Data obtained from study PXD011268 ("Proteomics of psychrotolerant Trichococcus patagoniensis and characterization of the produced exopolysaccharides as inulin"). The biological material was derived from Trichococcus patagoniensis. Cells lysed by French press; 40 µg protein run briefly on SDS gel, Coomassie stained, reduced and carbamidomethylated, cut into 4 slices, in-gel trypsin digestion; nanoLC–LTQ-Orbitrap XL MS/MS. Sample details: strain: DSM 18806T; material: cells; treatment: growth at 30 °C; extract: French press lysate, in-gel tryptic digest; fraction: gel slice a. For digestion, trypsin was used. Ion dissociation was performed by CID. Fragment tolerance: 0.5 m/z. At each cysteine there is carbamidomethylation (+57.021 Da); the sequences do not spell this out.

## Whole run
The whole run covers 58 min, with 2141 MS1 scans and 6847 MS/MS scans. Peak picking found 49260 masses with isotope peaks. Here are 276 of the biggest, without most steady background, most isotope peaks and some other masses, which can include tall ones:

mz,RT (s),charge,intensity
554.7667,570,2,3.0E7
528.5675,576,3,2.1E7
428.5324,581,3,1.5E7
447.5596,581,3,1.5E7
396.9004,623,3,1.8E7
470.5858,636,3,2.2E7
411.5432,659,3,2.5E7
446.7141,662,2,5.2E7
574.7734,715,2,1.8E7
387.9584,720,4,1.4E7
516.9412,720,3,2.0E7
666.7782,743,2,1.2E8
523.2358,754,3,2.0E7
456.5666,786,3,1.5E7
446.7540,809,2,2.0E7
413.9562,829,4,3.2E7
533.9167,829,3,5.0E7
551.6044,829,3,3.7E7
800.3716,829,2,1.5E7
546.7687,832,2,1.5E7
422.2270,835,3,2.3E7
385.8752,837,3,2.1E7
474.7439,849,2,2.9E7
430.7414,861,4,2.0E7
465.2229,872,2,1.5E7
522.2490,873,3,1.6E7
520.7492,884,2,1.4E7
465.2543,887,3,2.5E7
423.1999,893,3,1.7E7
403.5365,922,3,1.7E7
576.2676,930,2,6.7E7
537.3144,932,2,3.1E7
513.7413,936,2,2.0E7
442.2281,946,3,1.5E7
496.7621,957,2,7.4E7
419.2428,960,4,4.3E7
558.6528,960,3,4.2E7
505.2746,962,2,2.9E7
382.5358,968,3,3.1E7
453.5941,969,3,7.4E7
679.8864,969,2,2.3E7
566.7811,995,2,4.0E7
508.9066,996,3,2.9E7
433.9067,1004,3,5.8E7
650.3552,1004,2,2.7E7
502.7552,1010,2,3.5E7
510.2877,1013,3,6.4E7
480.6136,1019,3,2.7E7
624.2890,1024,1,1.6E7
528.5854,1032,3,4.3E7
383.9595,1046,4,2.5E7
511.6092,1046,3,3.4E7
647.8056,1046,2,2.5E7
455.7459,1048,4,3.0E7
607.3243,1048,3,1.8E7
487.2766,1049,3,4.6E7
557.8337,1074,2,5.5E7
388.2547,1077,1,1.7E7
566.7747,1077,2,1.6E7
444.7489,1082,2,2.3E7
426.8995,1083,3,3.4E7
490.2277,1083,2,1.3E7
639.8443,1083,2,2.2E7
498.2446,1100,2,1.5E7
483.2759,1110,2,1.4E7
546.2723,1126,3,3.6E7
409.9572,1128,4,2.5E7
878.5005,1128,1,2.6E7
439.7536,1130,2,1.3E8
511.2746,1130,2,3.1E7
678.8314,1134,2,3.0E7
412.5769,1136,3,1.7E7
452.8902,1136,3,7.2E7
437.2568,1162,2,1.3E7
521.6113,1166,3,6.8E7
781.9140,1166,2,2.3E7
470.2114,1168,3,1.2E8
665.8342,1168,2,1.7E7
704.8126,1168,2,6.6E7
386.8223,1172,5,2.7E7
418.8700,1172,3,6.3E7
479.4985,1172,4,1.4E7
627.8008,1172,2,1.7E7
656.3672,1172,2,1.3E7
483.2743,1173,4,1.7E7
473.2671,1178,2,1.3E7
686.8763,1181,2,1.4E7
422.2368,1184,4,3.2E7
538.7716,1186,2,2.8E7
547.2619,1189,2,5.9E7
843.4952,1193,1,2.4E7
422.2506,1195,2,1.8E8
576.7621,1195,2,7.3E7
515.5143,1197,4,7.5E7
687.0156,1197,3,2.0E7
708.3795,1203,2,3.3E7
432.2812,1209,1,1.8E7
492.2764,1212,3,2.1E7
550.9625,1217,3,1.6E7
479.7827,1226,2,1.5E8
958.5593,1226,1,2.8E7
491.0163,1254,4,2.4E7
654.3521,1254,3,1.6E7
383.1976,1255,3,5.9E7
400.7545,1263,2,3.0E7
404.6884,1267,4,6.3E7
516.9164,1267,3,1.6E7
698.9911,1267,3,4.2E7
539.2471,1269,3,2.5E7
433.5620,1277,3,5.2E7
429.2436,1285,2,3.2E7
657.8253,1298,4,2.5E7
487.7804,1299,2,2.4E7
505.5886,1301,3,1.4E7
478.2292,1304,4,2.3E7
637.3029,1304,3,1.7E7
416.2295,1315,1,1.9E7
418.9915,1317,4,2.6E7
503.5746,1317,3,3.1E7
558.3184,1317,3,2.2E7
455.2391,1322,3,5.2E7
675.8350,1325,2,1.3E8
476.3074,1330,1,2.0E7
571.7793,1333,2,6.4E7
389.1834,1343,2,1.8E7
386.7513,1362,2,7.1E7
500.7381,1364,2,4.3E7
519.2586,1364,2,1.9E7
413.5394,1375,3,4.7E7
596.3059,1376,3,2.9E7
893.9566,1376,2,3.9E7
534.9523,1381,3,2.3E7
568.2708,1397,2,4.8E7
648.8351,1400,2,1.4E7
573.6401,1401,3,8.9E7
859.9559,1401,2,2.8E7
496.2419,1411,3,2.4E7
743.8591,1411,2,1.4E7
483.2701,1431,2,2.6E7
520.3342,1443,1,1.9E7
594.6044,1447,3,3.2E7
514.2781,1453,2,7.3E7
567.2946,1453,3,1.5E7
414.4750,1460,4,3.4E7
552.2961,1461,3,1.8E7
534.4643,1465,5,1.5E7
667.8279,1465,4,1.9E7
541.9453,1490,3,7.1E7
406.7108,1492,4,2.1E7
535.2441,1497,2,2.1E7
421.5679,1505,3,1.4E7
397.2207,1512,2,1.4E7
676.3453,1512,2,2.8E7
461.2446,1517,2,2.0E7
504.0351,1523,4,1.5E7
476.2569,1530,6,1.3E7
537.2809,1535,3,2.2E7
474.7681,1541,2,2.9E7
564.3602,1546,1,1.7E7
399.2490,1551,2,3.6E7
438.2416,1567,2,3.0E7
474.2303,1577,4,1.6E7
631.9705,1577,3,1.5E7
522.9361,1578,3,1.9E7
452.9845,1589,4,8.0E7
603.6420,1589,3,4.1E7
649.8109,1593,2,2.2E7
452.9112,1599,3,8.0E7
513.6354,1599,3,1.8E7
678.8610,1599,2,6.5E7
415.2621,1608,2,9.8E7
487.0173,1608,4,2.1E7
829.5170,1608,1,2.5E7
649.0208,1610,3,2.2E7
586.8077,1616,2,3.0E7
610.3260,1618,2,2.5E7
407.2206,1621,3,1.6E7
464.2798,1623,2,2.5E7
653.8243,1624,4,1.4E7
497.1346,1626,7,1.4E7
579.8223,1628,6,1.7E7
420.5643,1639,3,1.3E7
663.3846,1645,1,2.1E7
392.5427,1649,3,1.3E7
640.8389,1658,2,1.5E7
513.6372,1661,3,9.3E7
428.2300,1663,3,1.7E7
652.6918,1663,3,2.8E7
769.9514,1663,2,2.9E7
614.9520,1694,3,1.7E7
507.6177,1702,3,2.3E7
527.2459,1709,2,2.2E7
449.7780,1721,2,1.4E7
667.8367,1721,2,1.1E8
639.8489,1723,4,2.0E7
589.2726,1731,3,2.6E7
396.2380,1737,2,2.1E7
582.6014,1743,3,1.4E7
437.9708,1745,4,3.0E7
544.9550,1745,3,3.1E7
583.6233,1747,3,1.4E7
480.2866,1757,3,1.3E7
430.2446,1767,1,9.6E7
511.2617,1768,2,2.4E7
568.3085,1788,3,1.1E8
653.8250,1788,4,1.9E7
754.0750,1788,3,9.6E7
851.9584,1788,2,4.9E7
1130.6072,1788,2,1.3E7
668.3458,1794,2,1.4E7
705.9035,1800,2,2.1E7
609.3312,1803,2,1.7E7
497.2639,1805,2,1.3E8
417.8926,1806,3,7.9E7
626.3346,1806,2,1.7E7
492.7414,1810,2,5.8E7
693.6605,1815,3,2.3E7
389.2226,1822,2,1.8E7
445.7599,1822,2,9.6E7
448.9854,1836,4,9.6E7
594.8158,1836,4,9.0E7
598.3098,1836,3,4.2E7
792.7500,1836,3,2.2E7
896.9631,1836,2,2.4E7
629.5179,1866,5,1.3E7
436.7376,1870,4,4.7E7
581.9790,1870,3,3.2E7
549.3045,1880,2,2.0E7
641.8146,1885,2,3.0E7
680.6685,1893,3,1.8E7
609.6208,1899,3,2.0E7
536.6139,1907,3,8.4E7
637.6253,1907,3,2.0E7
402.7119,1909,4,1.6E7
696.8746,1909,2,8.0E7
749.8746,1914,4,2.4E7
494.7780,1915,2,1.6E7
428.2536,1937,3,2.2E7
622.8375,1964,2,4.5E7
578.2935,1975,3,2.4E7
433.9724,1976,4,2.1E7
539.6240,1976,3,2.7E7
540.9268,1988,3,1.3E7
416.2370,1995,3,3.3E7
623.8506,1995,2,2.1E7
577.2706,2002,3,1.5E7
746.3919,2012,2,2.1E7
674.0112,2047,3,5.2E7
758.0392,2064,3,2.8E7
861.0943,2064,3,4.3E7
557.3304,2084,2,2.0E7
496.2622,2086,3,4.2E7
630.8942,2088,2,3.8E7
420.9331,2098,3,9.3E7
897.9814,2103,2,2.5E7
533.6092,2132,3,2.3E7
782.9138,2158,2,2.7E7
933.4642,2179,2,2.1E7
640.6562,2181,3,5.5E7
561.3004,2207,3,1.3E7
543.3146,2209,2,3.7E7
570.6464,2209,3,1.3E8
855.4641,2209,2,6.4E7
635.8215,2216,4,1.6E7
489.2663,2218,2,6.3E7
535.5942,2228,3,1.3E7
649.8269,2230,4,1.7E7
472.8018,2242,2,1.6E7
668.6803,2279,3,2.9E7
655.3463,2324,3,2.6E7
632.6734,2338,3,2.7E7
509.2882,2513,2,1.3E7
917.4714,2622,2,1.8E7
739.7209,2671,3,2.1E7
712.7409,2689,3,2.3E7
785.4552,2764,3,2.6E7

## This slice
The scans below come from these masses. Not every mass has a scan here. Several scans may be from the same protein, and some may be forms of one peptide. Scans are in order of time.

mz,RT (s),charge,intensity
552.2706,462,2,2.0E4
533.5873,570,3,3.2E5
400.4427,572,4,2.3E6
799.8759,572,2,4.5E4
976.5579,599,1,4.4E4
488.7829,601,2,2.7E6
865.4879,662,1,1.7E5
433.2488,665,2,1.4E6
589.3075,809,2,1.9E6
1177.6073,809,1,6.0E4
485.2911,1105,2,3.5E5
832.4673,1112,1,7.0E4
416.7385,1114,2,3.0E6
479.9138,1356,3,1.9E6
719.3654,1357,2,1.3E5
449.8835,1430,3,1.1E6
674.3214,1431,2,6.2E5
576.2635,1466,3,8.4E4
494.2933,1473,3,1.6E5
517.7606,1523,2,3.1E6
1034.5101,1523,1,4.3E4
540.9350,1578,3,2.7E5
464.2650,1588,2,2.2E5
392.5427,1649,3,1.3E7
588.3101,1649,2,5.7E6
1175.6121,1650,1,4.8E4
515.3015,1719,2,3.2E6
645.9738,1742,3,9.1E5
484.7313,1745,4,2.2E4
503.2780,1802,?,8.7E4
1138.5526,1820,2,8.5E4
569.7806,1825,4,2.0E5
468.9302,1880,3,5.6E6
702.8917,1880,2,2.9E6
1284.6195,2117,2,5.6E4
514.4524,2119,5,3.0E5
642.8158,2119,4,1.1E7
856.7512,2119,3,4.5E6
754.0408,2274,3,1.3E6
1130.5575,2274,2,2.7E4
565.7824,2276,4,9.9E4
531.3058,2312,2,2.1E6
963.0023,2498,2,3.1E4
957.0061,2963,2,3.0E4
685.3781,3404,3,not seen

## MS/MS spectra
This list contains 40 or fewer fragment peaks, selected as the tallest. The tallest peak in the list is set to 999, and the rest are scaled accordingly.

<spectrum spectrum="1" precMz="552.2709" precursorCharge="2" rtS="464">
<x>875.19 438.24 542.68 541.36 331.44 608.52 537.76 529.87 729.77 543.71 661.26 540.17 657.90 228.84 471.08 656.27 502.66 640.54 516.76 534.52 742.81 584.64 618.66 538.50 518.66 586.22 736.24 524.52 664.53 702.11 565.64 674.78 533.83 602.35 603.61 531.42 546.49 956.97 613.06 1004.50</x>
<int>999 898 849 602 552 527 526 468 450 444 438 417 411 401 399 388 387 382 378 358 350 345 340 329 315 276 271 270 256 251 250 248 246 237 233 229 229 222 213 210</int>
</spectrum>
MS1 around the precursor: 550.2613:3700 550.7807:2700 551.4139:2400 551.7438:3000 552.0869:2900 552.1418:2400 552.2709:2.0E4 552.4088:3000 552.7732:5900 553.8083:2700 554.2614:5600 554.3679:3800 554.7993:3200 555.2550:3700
Labelled peaks: 661.26 is y5 | 875.19 is y7 +VD | 438.24 is y7++ | 1004.50 is y8 +E | 502.66 is y8++ | 228.84 is b2 +VE
Peptide candidates:
1. VEVDDRNEK (confidence 98%)
Source protein: Threonine--tRNA ligase (thrS, A0A2T5IQX5)

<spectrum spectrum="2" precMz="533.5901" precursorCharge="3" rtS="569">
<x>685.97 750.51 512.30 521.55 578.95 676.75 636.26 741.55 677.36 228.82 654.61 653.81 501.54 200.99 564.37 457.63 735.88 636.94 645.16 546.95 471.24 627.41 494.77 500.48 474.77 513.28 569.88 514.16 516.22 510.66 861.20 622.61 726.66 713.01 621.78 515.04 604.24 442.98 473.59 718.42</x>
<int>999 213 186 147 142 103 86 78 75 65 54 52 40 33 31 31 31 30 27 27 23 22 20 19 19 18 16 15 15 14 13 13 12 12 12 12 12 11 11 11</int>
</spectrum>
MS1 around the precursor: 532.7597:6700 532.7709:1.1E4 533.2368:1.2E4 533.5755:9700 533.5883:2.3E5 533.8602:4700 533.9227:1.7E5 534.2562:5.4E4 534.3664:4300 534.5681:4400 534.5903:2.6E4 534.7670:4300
Labelled peaks: 521.55 is y8++ | 578.95 is y9++ +D | 685.97 is y11++ +VD | 457.63 is y11+++ | 750.51 is y12++ +E | 645.16 is b11++ | 512.30 is y8-H2O++ | 627.41 is y10-H2O++ | 676.75 is y11-H2O++ | 741.55 is y12-H2O++ | 200.99 is a2 | 636.26 is y10++ or b11-H2O++
Peptide candidates:
1. VEVDDRNEKM(+15.99)GYK (confidence 99%)
Source protein: Threonine--tRNA ligase (thrS, A0A2T5IQX5)

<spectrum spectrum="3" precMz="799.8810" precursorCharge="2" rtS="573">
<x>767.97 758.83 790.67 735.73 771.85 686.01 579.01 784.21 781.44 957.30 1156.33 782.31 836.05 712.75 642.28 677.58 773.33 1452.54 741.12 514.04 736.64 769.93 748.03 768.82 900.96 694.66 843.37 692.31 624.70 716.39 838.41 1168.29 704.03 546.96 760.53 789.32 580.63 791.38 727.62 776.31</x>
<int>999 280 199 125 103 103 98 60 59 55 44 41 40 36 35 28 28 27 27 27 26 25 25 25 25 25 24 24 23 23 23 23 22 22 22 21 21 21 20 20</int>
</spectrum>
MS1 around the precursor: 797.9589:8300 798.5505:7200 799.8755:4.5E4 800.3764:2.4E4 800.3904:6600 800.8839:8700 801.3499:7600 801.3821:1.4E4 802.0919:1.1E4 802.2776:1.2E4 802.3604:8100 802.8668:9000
Labelled peaks: 514.04 is y4 | 642.28 is y5 +K | 1156.33 is y9 | 579.01 is y9++ | 686.01 is y11++ +VD | 957.30 is b8 | 1452.54 is b12 | 790.67 is prec-H2O++
Peptide candidates:
1. VEVDDRNEKM(+15.99)GYK (confidence 99%)
Source protein: Threonine--tRNA ligase (thrS, A0A2T5IQX5)

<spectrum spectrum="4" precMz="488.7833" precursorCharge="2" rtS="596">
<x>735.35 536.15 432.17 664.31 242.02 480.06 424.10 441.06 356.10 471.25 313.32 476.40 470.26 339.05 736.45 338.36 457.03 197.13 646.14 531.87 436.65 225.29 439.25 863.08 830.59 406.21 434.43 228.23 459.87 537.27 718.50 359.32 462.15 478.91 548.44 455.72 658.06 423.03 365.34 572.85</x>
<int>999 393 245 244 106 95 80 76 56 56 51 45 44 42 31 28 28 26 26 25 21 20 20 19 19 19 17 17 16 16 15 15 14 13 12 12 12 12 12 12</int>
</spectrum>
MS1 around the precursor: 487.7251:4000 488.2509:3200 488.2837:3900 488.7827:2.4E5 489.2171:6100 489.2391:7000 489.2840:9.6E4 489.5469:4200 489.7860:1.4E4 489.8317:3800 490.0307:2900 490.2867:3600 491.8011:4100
Labelled peaks: 338.36 is y2 +YR | 536.15 is y4 +PT | 664.31 is y5 +Q | 735.35 is y6 +A | 432.17 is y7++ +K | 242.02 is b2 +LK | 313.32 is b3 +A | 441.06 is b4 +Q | 225.29 is b2-NH3 | 424.10 is b4-NH3 | 480.06 is prec-H2O++ | 537.27 is y4 13C | 736.45 is y6 13C
Peptide candidates:
1. LKAQPTYR (confidence 99%)
Source protein: Formate acetyltransferase (C8U37_10680, A0A2T5IM95)

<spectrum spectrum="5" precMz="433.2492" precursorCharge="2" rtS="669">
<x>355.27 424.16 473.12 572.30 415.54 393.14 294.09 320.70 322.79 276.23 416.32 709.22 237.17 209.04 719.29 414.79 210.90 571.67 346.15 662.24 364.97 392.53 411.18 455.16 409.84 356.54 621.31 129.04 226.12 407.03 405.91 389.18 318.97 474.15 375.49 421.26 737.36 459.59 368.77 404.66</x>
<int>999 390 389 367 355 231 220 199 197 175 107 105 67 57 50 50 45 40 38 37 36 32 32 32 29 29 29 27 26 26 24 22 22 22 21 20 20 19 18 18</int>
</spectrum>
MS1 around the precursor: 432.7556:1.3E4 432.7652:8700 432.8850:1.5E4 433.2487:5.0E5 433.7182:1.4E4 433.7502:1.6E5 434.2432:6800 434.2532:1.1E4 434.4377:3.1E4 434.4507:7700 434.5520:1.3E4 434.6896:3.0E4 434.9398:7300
Labelled peaks: 473.12 is y5 | 237.17 is y5++ | 572.30 is y6 +V | 709.22 is y7 +H | 355.27 is y7++ | 294.09 is b3 +GVH | 393.14 is b4 +V | 662.24 is b7 +PAT | 719.29 is b8 +G | 455.16 is y5-H2O | 322.79 is b7-H2O++ | 424.16 is prec-H2O++ | 474.15 is y5 13C
Peptide candidates:
1. GVHVPATGK (confidence 99%)
Source protein: Threonine--tRNA ligase (thrS, A0A2T5IQX5)

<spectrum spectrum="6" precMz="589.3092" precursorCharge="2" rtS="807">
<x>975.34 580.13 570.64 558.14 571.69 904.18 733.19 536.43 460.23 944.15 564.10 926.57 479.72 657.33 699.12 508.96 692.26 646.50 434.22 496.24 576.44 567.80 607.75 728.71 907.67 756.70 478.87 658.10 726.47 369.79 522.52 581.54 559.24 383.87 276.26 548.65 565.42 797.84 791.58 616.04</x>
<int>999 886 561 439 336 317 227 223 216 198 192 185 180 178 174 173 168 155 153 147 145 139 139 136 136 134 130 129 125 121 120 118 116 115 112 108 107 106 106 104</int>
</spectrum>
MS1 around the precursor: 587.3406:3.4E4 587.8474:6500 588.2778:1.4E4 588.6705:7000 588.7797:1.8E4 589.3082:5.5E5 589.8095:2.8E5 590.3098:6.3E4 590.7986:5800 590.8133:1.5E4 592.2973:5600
Labelled peaks: 434.22 is y4 | 733.19 is y7 +SIV | 904.18 is y9 +GN | 975.34 is y10 +A | 944.15 is b10 | 580.13 is prec-H2O++
Peptide candidates:
1. TTAGNSIVAESK (confidence 99%)
Source protein: DNA topoisomerase 4 subunit A (parC, A0A2T5IKW7)

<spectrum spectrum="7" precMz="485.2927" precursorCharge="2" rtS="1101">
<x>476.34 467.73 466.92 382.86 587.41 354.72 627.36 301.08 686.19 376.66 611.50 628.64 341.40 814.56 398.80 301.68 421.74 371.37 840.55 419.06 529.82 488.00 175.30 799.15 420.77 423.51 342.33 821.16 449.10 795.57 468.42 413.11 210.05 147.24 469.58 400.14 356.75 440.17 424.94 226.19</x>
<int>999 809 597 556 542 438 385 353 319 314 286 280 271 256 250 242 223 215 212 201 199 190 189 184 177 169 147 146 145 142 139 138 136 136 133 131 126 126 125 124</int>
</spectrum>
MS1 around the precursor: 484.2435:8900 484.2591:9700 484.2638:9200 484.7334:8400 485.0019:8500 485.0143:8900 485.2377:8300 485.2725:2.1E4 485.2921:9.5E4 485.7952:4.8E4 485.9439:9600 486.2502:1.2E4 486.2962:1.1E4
Labelled peaks: 529.82 is y6 | 686.19 is y8 +VG | 799.15 is y9 +L | 400.14 is y9++ | 382.86 is b4 | 440.17 is b5 +G | 476.34 is prec-H2O++
Peptide candidates:
1. VALVGPTGAGK (confidence 50%)
2. VAIVGPTGAGK (confidence 50%)
Source protein: ATP-binding cassette subfamily B protein (C8U37_103171, A0A2T5IPM7)

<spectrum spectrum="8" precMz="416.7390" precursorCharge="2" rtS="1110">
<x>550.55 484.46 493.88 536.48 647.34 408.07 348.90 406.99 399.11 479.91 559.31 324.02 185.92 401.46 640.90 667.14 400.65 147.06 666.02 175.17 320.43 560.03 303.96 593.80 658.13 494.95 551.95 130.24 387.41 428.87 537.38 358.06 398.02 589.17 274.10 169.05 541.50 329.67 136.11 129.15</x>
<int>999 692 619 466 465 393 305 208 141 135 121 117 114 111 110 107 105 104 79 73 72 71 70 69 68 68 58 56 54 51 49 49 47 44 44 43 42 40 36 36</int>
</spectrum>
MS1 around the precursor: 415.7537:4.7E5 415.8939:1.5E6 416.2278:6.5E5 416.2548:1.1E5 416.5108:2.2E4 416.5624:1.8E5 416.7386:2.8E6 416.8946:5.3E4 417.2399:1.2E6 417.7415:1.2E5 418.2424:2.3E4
Labelled peaks: 175.17 is y1 +R | 274.10 is y2 +V | 387.41 is y3 +I | 484.46 is y4 +P | 647.34 is y5 +Y | 324.02 is y5++ | 185.92 is b2 +AN | 348.90 is b3 +Y | 559.31 is b5 +PI | 658.13 is b6 +V | 169.05 is b2-NH3 | 408.07 is prec-H2O++ | 136.11 is immonium Y
Peptide candidates:
1. ANYPIVR (confidence 98%)
Source protein: Threonine--tRNA ligase (thrS, A0A2T5IQX5)

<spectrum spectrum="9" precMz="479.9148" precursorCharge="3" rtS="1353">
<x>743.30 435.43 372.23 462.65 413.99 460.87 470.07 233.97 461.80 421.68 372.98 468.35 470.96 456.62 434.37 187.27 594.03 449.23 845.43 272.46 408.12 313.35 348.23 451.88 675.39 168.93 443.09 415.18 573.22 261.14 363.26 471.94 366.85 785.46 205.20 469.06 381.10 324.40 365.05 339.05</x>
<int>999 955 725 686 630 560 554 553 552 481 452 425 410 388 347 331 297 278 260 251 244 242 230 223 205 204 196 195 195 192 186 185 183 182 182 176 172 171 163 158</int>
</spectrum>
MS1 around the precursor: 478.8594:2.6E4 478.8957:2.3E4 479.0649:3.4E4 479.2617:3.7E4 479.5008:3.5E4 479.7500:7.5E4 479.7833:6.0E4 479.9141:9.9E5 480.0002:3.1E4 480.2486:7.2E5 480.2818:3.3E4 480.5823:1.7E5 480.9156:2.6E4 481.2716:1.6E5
Labelled peaks: 233.97 is y2 +SK | 460.87 is y8++ | 451.88 is y8-H2O++ | 168.93 is b2-H2O | 381.10 is y3 or b4 | 594.03 is y5 or b11-H2O++
Peptide candidates:
1. EGGHHLNVNVFSK (confidence 95%)
Source protein: Formate acetyltransferase (C8U37_10680, A0A2T5IM95)

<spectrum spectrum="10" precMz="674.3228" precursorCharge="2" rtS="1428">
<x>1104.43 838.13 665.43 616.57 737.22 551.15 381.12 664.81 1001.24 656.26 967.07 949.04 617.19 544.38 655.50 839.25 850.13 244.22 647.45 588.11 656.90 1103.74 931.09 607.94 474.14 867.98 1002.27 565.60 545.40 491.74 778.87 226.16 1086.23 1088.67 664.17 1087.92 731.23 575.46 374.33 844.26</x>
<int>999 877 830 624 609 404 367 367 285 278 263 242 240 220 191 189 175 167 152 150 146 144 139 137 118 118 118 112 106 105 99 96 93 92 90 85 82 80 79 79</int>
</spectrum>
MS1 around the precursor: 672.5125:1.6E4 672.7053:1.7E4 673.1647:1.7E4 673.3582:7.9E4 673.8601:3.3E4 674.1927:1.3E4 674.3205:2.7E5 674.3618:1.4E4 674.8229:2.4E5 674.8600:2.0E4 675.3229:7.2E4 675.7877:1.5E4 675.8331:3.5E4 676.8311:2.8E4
Labelled peaks: 244.22 is y2 +PK | 381.12 is y3 +H | 551.15 is y5 +AV | 737.22 is y6 +W | 838.13 is y7 +T | 1001.24 is y8 +Y | 588.11 is y10++ +SS | 616.57 is y11++ +G | 967.07 is b9 | 1104.43 is b10 +H | 850.13 is b8-H2O | 1086.23 is b10-H2O | 665.43 is prec-H2O++ | 839.25 is y7 13C | 1002.27 is y8 13C
Peptide candidates:
1. DGSSYTWAVHPK (confidence 99%)
Source protein: Formate acetyltransferase (C8U37_10680, A0A2T5IM95)

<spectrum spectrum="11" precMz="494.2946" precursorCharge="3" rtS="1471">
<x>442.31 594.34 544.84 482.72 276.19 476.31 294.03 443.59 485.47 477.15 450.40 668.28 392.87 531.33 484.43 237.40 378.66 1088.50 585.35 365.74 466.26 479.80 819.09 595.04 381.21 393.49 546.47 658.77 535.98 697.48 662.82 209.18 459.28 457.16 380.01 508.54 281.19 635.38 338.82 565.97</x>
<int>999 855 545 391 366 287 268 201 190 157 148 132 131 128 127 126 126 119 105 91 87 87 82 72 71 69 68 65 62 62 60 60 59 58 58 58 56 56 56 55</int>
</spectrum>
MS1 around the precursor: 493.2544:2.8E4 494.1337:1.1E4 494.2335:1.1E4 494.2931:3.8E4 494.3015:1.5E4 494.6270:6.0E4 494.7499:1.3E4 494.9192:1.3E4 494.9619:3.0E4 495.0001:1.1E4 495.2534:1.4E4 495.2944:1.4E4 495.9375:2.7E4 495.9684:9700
Labelled peaks: 662.82 is y12++ | 442.31 is y12+++ | 281.19 is b6++ | 668.28 is b13++ | 658.77 is b13-H2O++ | 294.03 is y2 or b3 | 544.84 is y10++ or b11++ | 585.35 is b12-H2O++ or y11-H2O++ | 594.34 is y11++ or b12++ | 1088.50 is y10 or b11
Peptide candidates:
1. GVHVPATGKIQVFK (confidence 99%)
Source protein: Threonine--tRNA ligase (thrS, A0A2T5IQX5)

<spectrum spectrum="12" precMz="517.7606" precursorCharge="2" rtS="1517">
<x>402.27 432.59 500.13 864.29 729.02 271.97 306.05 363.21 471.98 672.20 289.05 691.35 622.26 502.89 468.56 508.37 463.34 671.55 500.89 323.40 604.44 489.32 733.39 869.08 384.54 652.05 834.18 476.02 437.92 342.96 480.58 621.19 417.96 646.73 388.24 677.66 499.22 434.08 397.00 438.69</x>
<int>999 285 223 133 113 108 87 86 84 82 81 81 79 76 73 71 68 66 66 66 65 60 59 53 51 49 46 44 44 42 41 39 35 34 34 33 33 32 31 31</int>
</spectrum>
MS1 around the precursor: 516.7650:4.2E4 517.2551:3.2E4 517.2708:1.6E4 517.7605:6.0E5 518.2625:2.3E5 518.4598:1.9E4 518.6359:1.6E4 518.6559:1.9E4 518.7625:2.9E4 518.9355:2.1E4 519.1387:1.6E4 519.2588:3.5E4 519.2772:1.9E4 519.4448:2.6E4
Labelled peaks: 306.05 is y2 +MR | 363.21 is y3 +G | 476.02 is y4 +L | 733.39 is y6 +EQ | 864.29 is y7 +M | 432.59 is y7++ | 672.20 is b6 | 729.02 is b7 +G | 289.05 is y2-NH3
Peptide candidates:
1. AVMEQLGMR (confidence 99%)
Source protein: Threonine--tRNA ligase (thrS, A0A2T5IQX5)

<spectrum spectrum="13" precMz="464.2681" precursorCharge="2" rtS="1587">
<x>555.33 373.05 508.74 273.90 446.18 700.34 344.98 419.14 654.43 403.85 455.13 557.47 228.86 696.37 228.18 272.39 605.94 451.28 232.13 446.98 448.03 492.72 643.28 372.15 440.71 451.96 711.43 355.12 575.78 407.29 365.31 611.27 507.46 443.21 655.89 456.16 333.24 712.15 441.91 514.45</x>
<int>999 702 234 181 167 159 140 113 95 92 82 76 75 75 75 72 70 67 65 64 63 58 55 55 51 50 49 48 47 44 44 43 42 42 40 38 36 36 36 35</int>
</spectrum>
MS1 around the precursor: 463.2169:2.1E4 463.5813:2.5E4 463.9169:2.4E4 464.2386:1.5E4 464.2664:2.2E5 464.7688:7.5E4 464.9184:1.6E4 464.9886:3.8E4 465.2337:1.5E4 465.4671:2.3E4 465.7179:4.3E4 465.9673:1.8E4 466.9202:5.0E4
Labelled peaks: 232.13 is y2 +GR | 555.33 is y5 +PIL | 654.43 is y6 +V | 273.90 is b3 +SGE | 373.05 is b4 +V | 696.37 is b7 +PIL | 355.12 is b4-H2O | 455.13 is prec-H2O++
Peptide candidates:
1. SGEVPILGR (confidence 98%)
Source protein: DNA topoisomerase 4 subunit A (parC, A0A2T5IKW7)

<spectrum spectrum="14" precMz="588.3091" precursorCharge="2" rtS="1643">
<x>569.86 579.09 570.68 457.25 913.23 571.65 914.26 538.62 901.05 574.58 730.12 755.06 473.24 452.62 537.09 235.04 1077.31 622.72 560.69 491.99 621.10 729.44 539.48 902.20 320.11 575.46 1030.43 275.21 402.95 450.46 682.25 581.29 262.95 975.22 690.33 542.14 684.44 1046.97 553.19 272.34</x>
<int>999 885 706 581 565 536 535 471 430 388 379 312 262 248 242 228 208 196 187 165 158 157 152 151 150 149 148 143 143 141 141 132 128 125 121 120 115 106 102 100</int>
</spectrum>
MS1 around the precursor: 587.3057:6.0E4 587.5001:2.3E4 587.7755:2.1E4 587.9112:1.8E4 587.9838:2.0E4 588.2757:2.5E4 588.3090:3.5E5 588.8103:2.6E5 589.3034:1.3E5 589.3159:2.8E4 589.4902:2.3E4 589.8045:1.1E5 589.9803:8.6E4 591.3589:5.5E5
Labelled peaks: 275.21 is y2 +KK | 537.09 is y4 +FD | 755.06 is y6 +AF | 913.23 is y8 +GT | 457.25 is y8++ | 538.62 is y9++ +Y | 262.95 is b2 +VY | 320.11 is b3 +G | 491.99 is b5 +TA | 901.05 is b8 +FFD | 402.95 is b4-H2O | 621.10 is b6-H2O | 235.04 is a2 | 579.09 is prec-H2O++ | 902.20 is b8 13C
Peptide candidates:
1. VYGTAFFDKK (confidence 99%)
Source protein: Threonine--tRNA ligase (thrS, A0A2T5IQX5)

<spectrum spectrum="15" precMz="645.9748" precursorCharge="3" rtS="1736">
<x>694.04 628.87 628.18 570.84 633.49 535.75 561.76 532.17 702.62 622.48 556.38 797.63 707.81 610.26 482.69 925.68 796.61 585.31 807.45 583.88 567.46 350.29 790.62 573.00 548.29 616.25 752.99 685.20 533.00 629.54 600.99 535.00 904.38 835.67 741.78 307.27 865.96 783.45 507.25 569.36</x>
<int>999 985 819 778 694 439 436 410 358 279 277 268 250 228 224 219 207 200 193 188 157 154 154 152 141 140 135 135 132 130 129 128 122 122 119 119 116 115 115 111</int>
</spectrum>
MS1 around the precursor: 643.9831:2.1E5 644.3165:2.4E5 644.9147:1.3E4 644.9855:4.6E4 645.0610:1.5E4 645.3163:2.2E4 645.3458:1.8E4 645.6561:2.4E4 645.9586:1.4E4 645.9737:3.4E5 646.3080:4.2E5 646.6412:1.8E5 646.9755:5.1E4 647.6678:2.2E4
Labelled peaks: 570.84 is y9++ | 904.38 is y14++ | 628.18 is y10++ or b10++
Peptide candidates:
1. EYILYNEDTNEYLTR (confidence 90%)
Source protein: Uncharacterized protein (C8U37_10634, A0A2T5IM57)

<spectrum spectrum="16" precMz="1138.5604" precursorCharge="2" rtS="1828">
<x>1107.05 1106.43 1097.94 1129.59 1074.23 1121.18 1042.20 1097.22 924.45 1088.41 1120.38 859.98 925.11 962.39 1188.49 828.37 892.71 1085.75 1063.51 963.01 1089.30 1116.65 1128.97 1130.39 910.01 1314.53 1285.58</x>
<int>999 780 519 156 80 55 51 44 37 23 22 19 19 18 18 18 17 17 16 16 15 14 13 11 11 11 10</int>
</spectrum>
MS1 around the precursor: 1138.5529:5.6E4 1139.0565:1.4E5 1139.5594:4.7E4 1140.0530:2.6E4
Labelled peaks: 924.45 is y15++ | 1074.23 is y18++ +GLE | 1088.41 is b9 | 1129.59 is prec-H2O++ | 1089.30 is b9 13C
Peptide candidates:
1. EGLEEM(+15.99)LRNPENYPQATIR (confidence 90%)
Source protein: Formate acetyltransferase (C8U37_10680, A0A2T5IM95)

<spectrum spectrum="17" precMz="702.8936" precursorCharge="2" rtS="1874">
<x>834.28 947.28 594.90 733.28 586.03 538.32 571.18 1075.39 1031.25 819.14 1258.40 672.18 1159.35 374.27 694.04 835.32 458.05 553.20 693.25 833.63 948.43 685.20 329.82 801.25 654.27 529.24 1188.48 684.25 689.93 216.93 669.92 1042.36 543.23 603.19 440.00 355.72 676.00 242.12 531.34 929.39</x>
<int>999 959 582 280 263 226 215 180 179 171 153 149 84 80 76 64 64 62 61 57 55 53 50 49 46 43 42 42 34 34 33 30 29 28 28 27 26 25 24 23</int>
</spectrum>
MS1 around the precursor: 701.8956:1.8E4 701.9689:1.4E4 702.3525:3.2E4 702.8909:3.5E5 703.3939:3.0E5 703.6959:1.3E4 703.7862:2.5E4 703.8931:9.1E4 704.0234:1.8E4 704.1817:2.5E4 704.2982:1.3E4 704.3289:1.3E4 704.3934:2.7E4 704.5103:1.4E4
Labelled peaks: 374.27 is y4 | 586.03 is y6 +PD | 733.28 is y7 +F | 834.28 is y8 +T | 947.28 is y9 +I | 1075.39 is y10 +K | 538.32 is y10++ | 1188.48 is y11 +I | 594.90 is y11++ | 216.93 is b2 +SE | 329.82 is b3 +I | 458.05 is b4 +K | 571.18 is b5 +I | 672.18 is b6 +T | 819.14 is b7 +F | 1031.25 is b9 +PD | 1159.35 is b11 +GA | 1258.40 is b12 +V | 929.39 is y9-H2O | 529.24 is y10-H2O++ | 440.00 is b4-H2O | 553.20 is b5-H2O | 654.27 is b6-H2O | 801.25 is b7-H2O | 543.23 is a5 | 835.32 is y8 13C | 948.43 is y9 13C
Peptide candidates:
1. SEIKITFPDGAVK (confidence 99%)
Source protein: Threonine--tRNA ligase (thrS, A0A2T5IQX5)

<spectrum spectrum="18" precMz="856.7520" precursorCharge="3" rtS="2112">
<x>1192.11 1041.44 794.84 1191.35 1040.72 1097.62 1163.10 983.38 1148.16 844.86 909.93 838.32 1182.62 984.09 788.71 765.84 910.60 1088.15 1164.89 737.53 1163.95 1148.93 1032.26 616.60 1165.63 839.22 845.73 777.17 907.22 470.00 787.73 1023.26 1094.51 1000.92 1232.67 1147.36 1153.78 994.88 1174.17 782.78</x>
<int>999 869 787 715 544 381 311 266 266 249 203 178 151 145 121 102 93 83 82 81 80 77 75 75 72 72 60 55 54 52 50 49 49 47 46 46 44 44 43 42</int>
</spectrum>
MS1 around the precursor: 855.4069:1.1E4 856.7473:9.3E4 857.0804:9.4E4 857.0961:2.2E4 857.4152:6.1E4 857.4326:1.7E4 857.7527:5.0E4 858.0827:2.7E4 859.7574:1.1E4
Against scan 10, the neutral mass is about 1220.60 Da heavier. Recurring here: that scan's y6, y7 and y11++.
Labelled peaks: 737.53 is y6 | 838.32 is y7 +T | 616.60 is y11++ | 787.73 is y14++ +VKD | 909.93 is y16++ +ED | 1041.44 is y18++ +DF | 1097.62 is y19++ +I | 1148.16 is y20++ +T | 765.84 is y20+++ | 1191.35 is y21++ +S | 794.84 is y21+++ | 1094.51 is b20++ | 1163.10 is b21++ +H | 1182.62 is y21-H2O++ | 788.71 is y21-H2O+++ | 983.38 is y17++ or y8-H2O | 839.22 is y7 13C
Peptide candidates:
1. SVSTIDFEDVKDGSSYTWAVHPK (confidence 99%)
Source protein: Formate acetyltransferase (C8U37_10680, A0A2T5IM95)

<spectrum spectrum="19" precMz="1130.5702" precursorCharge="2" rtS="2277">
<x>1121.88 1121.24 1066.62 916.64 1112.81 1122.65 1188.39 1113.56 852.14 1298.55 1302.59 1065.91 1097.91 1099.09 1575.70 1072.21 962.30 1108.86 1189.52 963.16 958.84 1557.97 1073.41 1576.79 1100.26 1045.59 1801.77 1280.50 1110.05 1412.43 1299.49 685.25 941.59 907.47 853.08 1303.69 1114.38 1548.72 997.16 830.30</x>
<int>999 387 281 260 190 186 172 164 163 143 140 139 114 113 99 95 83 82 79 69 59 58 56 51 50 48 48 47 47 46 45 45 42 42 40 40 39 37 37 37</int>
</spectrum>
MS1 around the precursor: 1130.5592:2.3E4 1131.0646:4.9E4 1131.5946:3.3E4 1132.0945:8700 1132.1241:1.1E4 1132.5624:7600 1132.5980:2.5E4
Compared with scan 16, the neutral mass is about 15.98 Da lighter. Moved by the same mass, divided by the ion's charge: that scan's b9 to 1072.21, y15++ to 916.64, y18++ to 1065.91.
Labelled peaks: 685.25 is y6 | 962.30 is y8 +NY | 1188.39 is y10 +PE | 1302.59 is y11 +N | 852.14 is y14++ +MLR | 916.64 is y15++ +E | 1065.91 is y18++ +GLE | 1072.21 is b9 | 1298.55 is b11 +PE | 1412.43 is b12 +N | 1575.70 is b13 +Y | 830.30 is y7-H2O | 907.47 is y15-H2O++ | 941.59 is b8-NH3 | 1280.50 is b11-H2O | 1121.88 is prec-H2O++ | 1189.52 is y10 13C | 1299.49 is b11 13C | 1303.69 is y11 13C | 1576.79 is b13 13C
Peptide candidates:
1. EGLEEMLRNPENYPQATIR (confidence 90%)
Source protein: Formate acetyltransferase (C8U37_10680, A0A2T5IM95)

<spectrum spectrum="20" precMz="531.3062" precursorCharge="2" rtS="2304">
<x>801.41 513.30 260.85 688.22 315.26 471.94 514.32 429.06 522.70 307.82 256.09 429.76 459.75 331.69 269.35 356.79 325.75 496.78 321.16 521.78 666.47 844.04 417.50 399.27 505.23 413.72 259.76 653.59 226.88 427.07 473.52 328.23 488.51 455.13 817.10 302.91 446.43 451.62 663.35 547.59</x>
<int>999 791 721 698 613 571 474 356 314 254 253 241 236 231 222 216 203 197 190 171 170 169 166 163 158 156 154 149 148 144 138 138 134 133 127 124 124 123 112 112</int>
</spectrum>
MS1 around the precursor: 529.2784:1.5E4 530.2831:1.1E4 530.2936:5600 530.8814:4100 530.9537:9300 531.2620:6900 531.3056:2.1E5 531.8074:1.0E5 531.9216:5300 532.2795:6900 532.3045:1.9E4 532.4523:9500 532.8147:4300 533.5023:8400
Labelled peaks: -
Peptide candidates: none found

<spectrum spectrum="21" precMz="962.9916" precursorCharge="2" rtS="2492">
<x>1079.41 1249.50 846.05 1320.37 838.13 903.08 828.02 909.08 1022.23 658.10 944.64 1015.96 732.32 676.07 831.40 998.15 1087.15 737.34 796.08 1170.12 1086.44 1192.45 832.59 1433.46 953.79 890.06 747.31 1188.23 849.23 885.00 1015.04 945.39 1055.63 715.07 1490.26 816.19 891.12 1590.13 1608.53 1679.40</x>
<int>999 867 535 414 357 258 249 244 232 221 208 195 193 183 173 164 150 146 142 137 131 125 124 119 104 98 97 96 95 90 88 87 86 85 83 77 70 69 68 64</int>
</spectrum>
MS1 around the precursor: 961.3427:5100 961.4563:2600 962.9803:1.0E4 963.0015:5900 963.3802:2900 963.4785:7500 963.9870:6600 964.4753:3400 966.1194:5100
Labelled peaks: 838.13 is y8 | 909.08 is y9 +A | 1022.23 is y10 +L | 1079.41 is y11 +G | 1192.45 is y12 +I | 1249.50 is y13 +G | 1320.37 is y14 +A | 1433.46 is y15 +I | 796.08 is y17++ +TG | 676.07 is b7 | 846.05 is b9 +GI | 903.08 is b10 +G | 1087.15 is b12 +LA | 1188.23 is b13 +T | 1608.53 is b17 | 1679.40 is b18 +A | 658.10 is b7-H2O | 715.07 is b8-H2O | 828.02 is b9-H2O | 998.15 is b11-H2O | 953.79 is prec-H2O++
Peptide candidates:
1. MMATGIAGIGLATDSMSAVK (confidence 99%)
Source protein: Formate acetyltransferase (C8U37_10680, A0A2T5IM95)

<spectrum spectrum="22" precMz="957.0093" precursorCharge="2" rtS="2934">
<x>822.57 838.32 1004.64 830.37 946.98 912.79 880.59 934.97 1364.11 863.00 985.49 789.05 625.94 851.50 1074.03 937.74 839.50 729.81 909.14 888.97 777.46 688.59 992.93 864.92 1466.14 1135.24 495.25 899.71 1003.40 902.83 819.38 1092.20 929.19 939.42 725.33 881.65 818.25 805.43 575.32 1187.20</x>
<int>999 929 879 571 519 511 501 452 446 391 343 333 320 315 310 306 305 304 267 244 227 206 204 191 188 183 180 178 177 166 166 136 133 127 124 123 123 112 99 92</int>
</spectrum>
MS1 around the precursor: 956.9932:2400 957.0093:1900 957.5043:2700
Labelled peaks: -
Peptide candidates: not identified

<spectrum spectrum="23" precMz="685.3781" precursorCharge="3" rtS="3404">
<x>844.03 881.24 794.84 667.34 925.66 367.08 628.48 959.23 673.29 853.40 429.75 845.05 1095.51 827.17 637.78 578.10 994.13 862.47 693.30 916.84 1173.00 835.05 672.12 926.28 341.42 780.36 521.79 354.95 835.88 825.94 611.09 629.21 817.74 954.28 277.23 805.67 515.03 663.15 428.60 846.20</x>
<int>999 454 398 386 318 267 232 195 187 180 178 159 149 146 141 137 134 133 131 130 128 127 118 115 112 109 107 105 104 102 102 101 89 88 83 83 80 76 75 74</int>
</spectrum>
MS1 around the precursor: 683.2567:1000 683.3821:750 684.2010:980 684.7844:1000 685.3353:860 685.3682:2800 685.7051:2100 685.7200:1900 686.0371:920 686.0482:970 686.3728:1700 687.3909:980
Labelled peaks: 367.08 is y3 +YGK | 693.30 is y6 +NIV | 780.36 is y7 +S | 881.24 is y8 +T | 1095.51 is y10 +TI | 805.67 is y15++ | 862.47 is y16++ +I | 959.23 is b9 | 637.78 is b12++ +TIT | 794.84 is b15++ +SNI | 844.03 is b16++ +V | 925.66 is b17++ +Y | 954.28 is b18++ +G | 853.40 is y16-H2O++ | 521.79 is b10-H2O++ | 916.84 is b17-H2O++
Peptide candidates:
1. NSEITTSILTITSNIVYGK (confidence 99%)
Source protein: Formate acetyltransferase (C8U37_10680, A0A2T5IM95)

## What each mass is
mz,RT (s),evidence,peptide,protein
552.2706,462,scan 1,VEVDDRNEK,thrS
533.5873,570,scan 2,VEVDDRNEKM(+15.99)GYK,thrS
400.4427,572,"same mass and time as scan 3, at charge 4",VEVDDRNEKM(+15.99)GYK,thrS
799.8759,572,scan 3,VEVDDRNEKM(+15.99)GYK,thrS
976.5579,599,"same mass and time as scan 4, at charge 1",LKAQPTYR,Formate acetyltransferase (A0A2T5IM95)
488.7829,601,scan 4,LKAQPTYR,Formate acetyltransferase (A0A2T5IM95)
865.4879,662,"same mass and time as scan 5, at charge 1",GVHVPATGK,thrS
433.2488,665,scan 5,GVHVPATGK,thrS
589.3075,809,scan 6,TTAGNSIVAESK,parC
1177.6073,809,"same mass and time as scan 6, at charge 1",TTAGNSIVAESK,parC
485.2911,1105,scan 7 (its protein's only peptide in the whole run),VALVGPTGAGK (I or L uncertain),ATP-binding cassette subfamily B protein (A0A2T5IPM7) (rests on one peptide)
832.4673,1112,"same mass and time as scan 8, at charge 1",ANYPIVR,thrS
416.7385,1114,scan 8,ANYPIVR,thrS
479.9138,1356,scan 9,EGGHHLNVNVFSK,Formate acetyltransferase (A0A2T5IM95)
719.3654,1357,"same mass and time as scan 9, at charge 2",EGGHHLNVNVFSK,Formate acetyltransferase (A0A2T5IM95)
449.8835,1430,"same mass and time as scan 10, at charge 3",DGSSYTWAVHPK,Formate acetyltransferase (A0A2T5IM95)
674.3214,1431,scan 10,DGSSYTWAVHPK,Formate acetyltransferase (A0A2T5IM95)
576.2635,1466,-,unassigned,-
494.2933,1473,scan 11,GVHVPATGKIQVFK,thrS
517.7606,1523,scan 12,AVMEQLGMR,thrS
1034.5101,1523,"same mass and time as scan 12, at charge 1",AVMEQLGMR,thrS
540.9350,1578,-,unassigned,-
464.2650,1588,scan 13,SGEVPILGR,parC
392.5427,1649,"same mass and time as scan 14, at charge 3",VYGTAFFDKK,thrS
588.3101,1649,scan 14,VYGTAFFDKK,thrS
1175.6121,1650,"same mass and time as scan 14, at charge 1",VYGTAFFDKK,thrS
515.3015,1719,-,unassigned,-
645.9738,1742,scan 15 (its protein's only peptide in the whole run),EYILYNEDTNEYLTR,Uncharacterized protein (A0A2T5IM57) (rests on one peptide)
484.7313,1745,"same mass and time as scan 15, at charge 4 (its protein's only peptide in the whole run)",EYILYNEDTNEYLTR,Uncharacterized protein (A0A2T5IM57) (rests on one peptide)
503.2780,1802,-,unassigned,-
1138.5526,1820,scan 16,EGLEEM(+15.99)LRNPENYPQATIR,Formate acetyltransferase (A0A2T5IM95)
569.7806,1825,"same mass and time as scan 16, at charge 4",EGLEEM(+15.99)LRNPENYPQATIR,Formate acetyltransferase (A0A2T5IM95)
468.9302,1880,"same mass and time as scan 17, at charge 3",SEIKITFPDGAVK,thrS
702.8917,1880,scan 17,SEIKITFPDGAVK,thrS
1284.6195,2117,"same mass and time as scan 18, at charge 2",SVSTIDFEDVKDGSSYTWAVHPK,Formate acetyltransferase (A0A2T5IM95)
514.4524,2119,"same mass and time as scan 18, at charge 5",SVSTIDFEDVKDGSSYTWAVHPK,Formate acetyltransferase (A0A2T5IM95)
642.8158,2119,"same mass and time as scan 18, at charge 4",SVSTIDFEDVKDGSSYTWAVHPK,Formate acetyltransferase (A0A2T5IM95)
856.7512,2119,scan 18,SVSTIDFEDVKDGSSYTWAVHPK,Formate acetyltransferase (A0A2T5IM95)
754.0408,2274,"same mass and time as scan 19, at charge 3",EGLEEMLRNPENYPQATIR,Formate acetyltransferase (A0A2T5IM95)
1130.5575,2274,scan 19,EGLEEMLRNPENYPQATIR,Formate acetyltransferase (A0A2T5IM95)
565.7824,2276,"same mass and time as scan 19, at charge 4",EGLEEMLRNPENYPQATIR,Formate acetyltransferase (A0A2T5IM95)
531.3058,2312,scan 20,unassigned,-
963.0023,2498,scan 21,MMATGIAGIGLATDSMSAVK,Formate acetyltransferase (A0A2T5IM95)
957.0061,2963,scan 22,unassigned,-
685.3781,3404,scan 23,NSEITTSILTITSNIVYGK,Formate acetyltransferase (A0A2T5IM95)

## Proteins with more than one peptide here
- Scans 1, 2, 3, 5, 8, 11, 12, 14 and 17: 8 peptides of Threonine--tRNA ligase (thrS, A0A2T5IQX5). These scans cover residues 2-14, 132-138, 183-196, 217-226 and 568-589 of its 644 residues.
- Scans 4, 9, 10, 16, 18, 19, 21 and 23: 7 peptides of Formate acetyltransferase (C8U37_10680, A0A2T5IM95). These scans cover residues 513-532, 581-607, 651-673 and 697-728 of its 756 residues.
- Scans 6 and 13: 2 peptides of DNA topoisomerase 4 subunit A (parC, A0A2T5IKW7). These scans cover residues 728-736 and 771-782 of its 820 residues.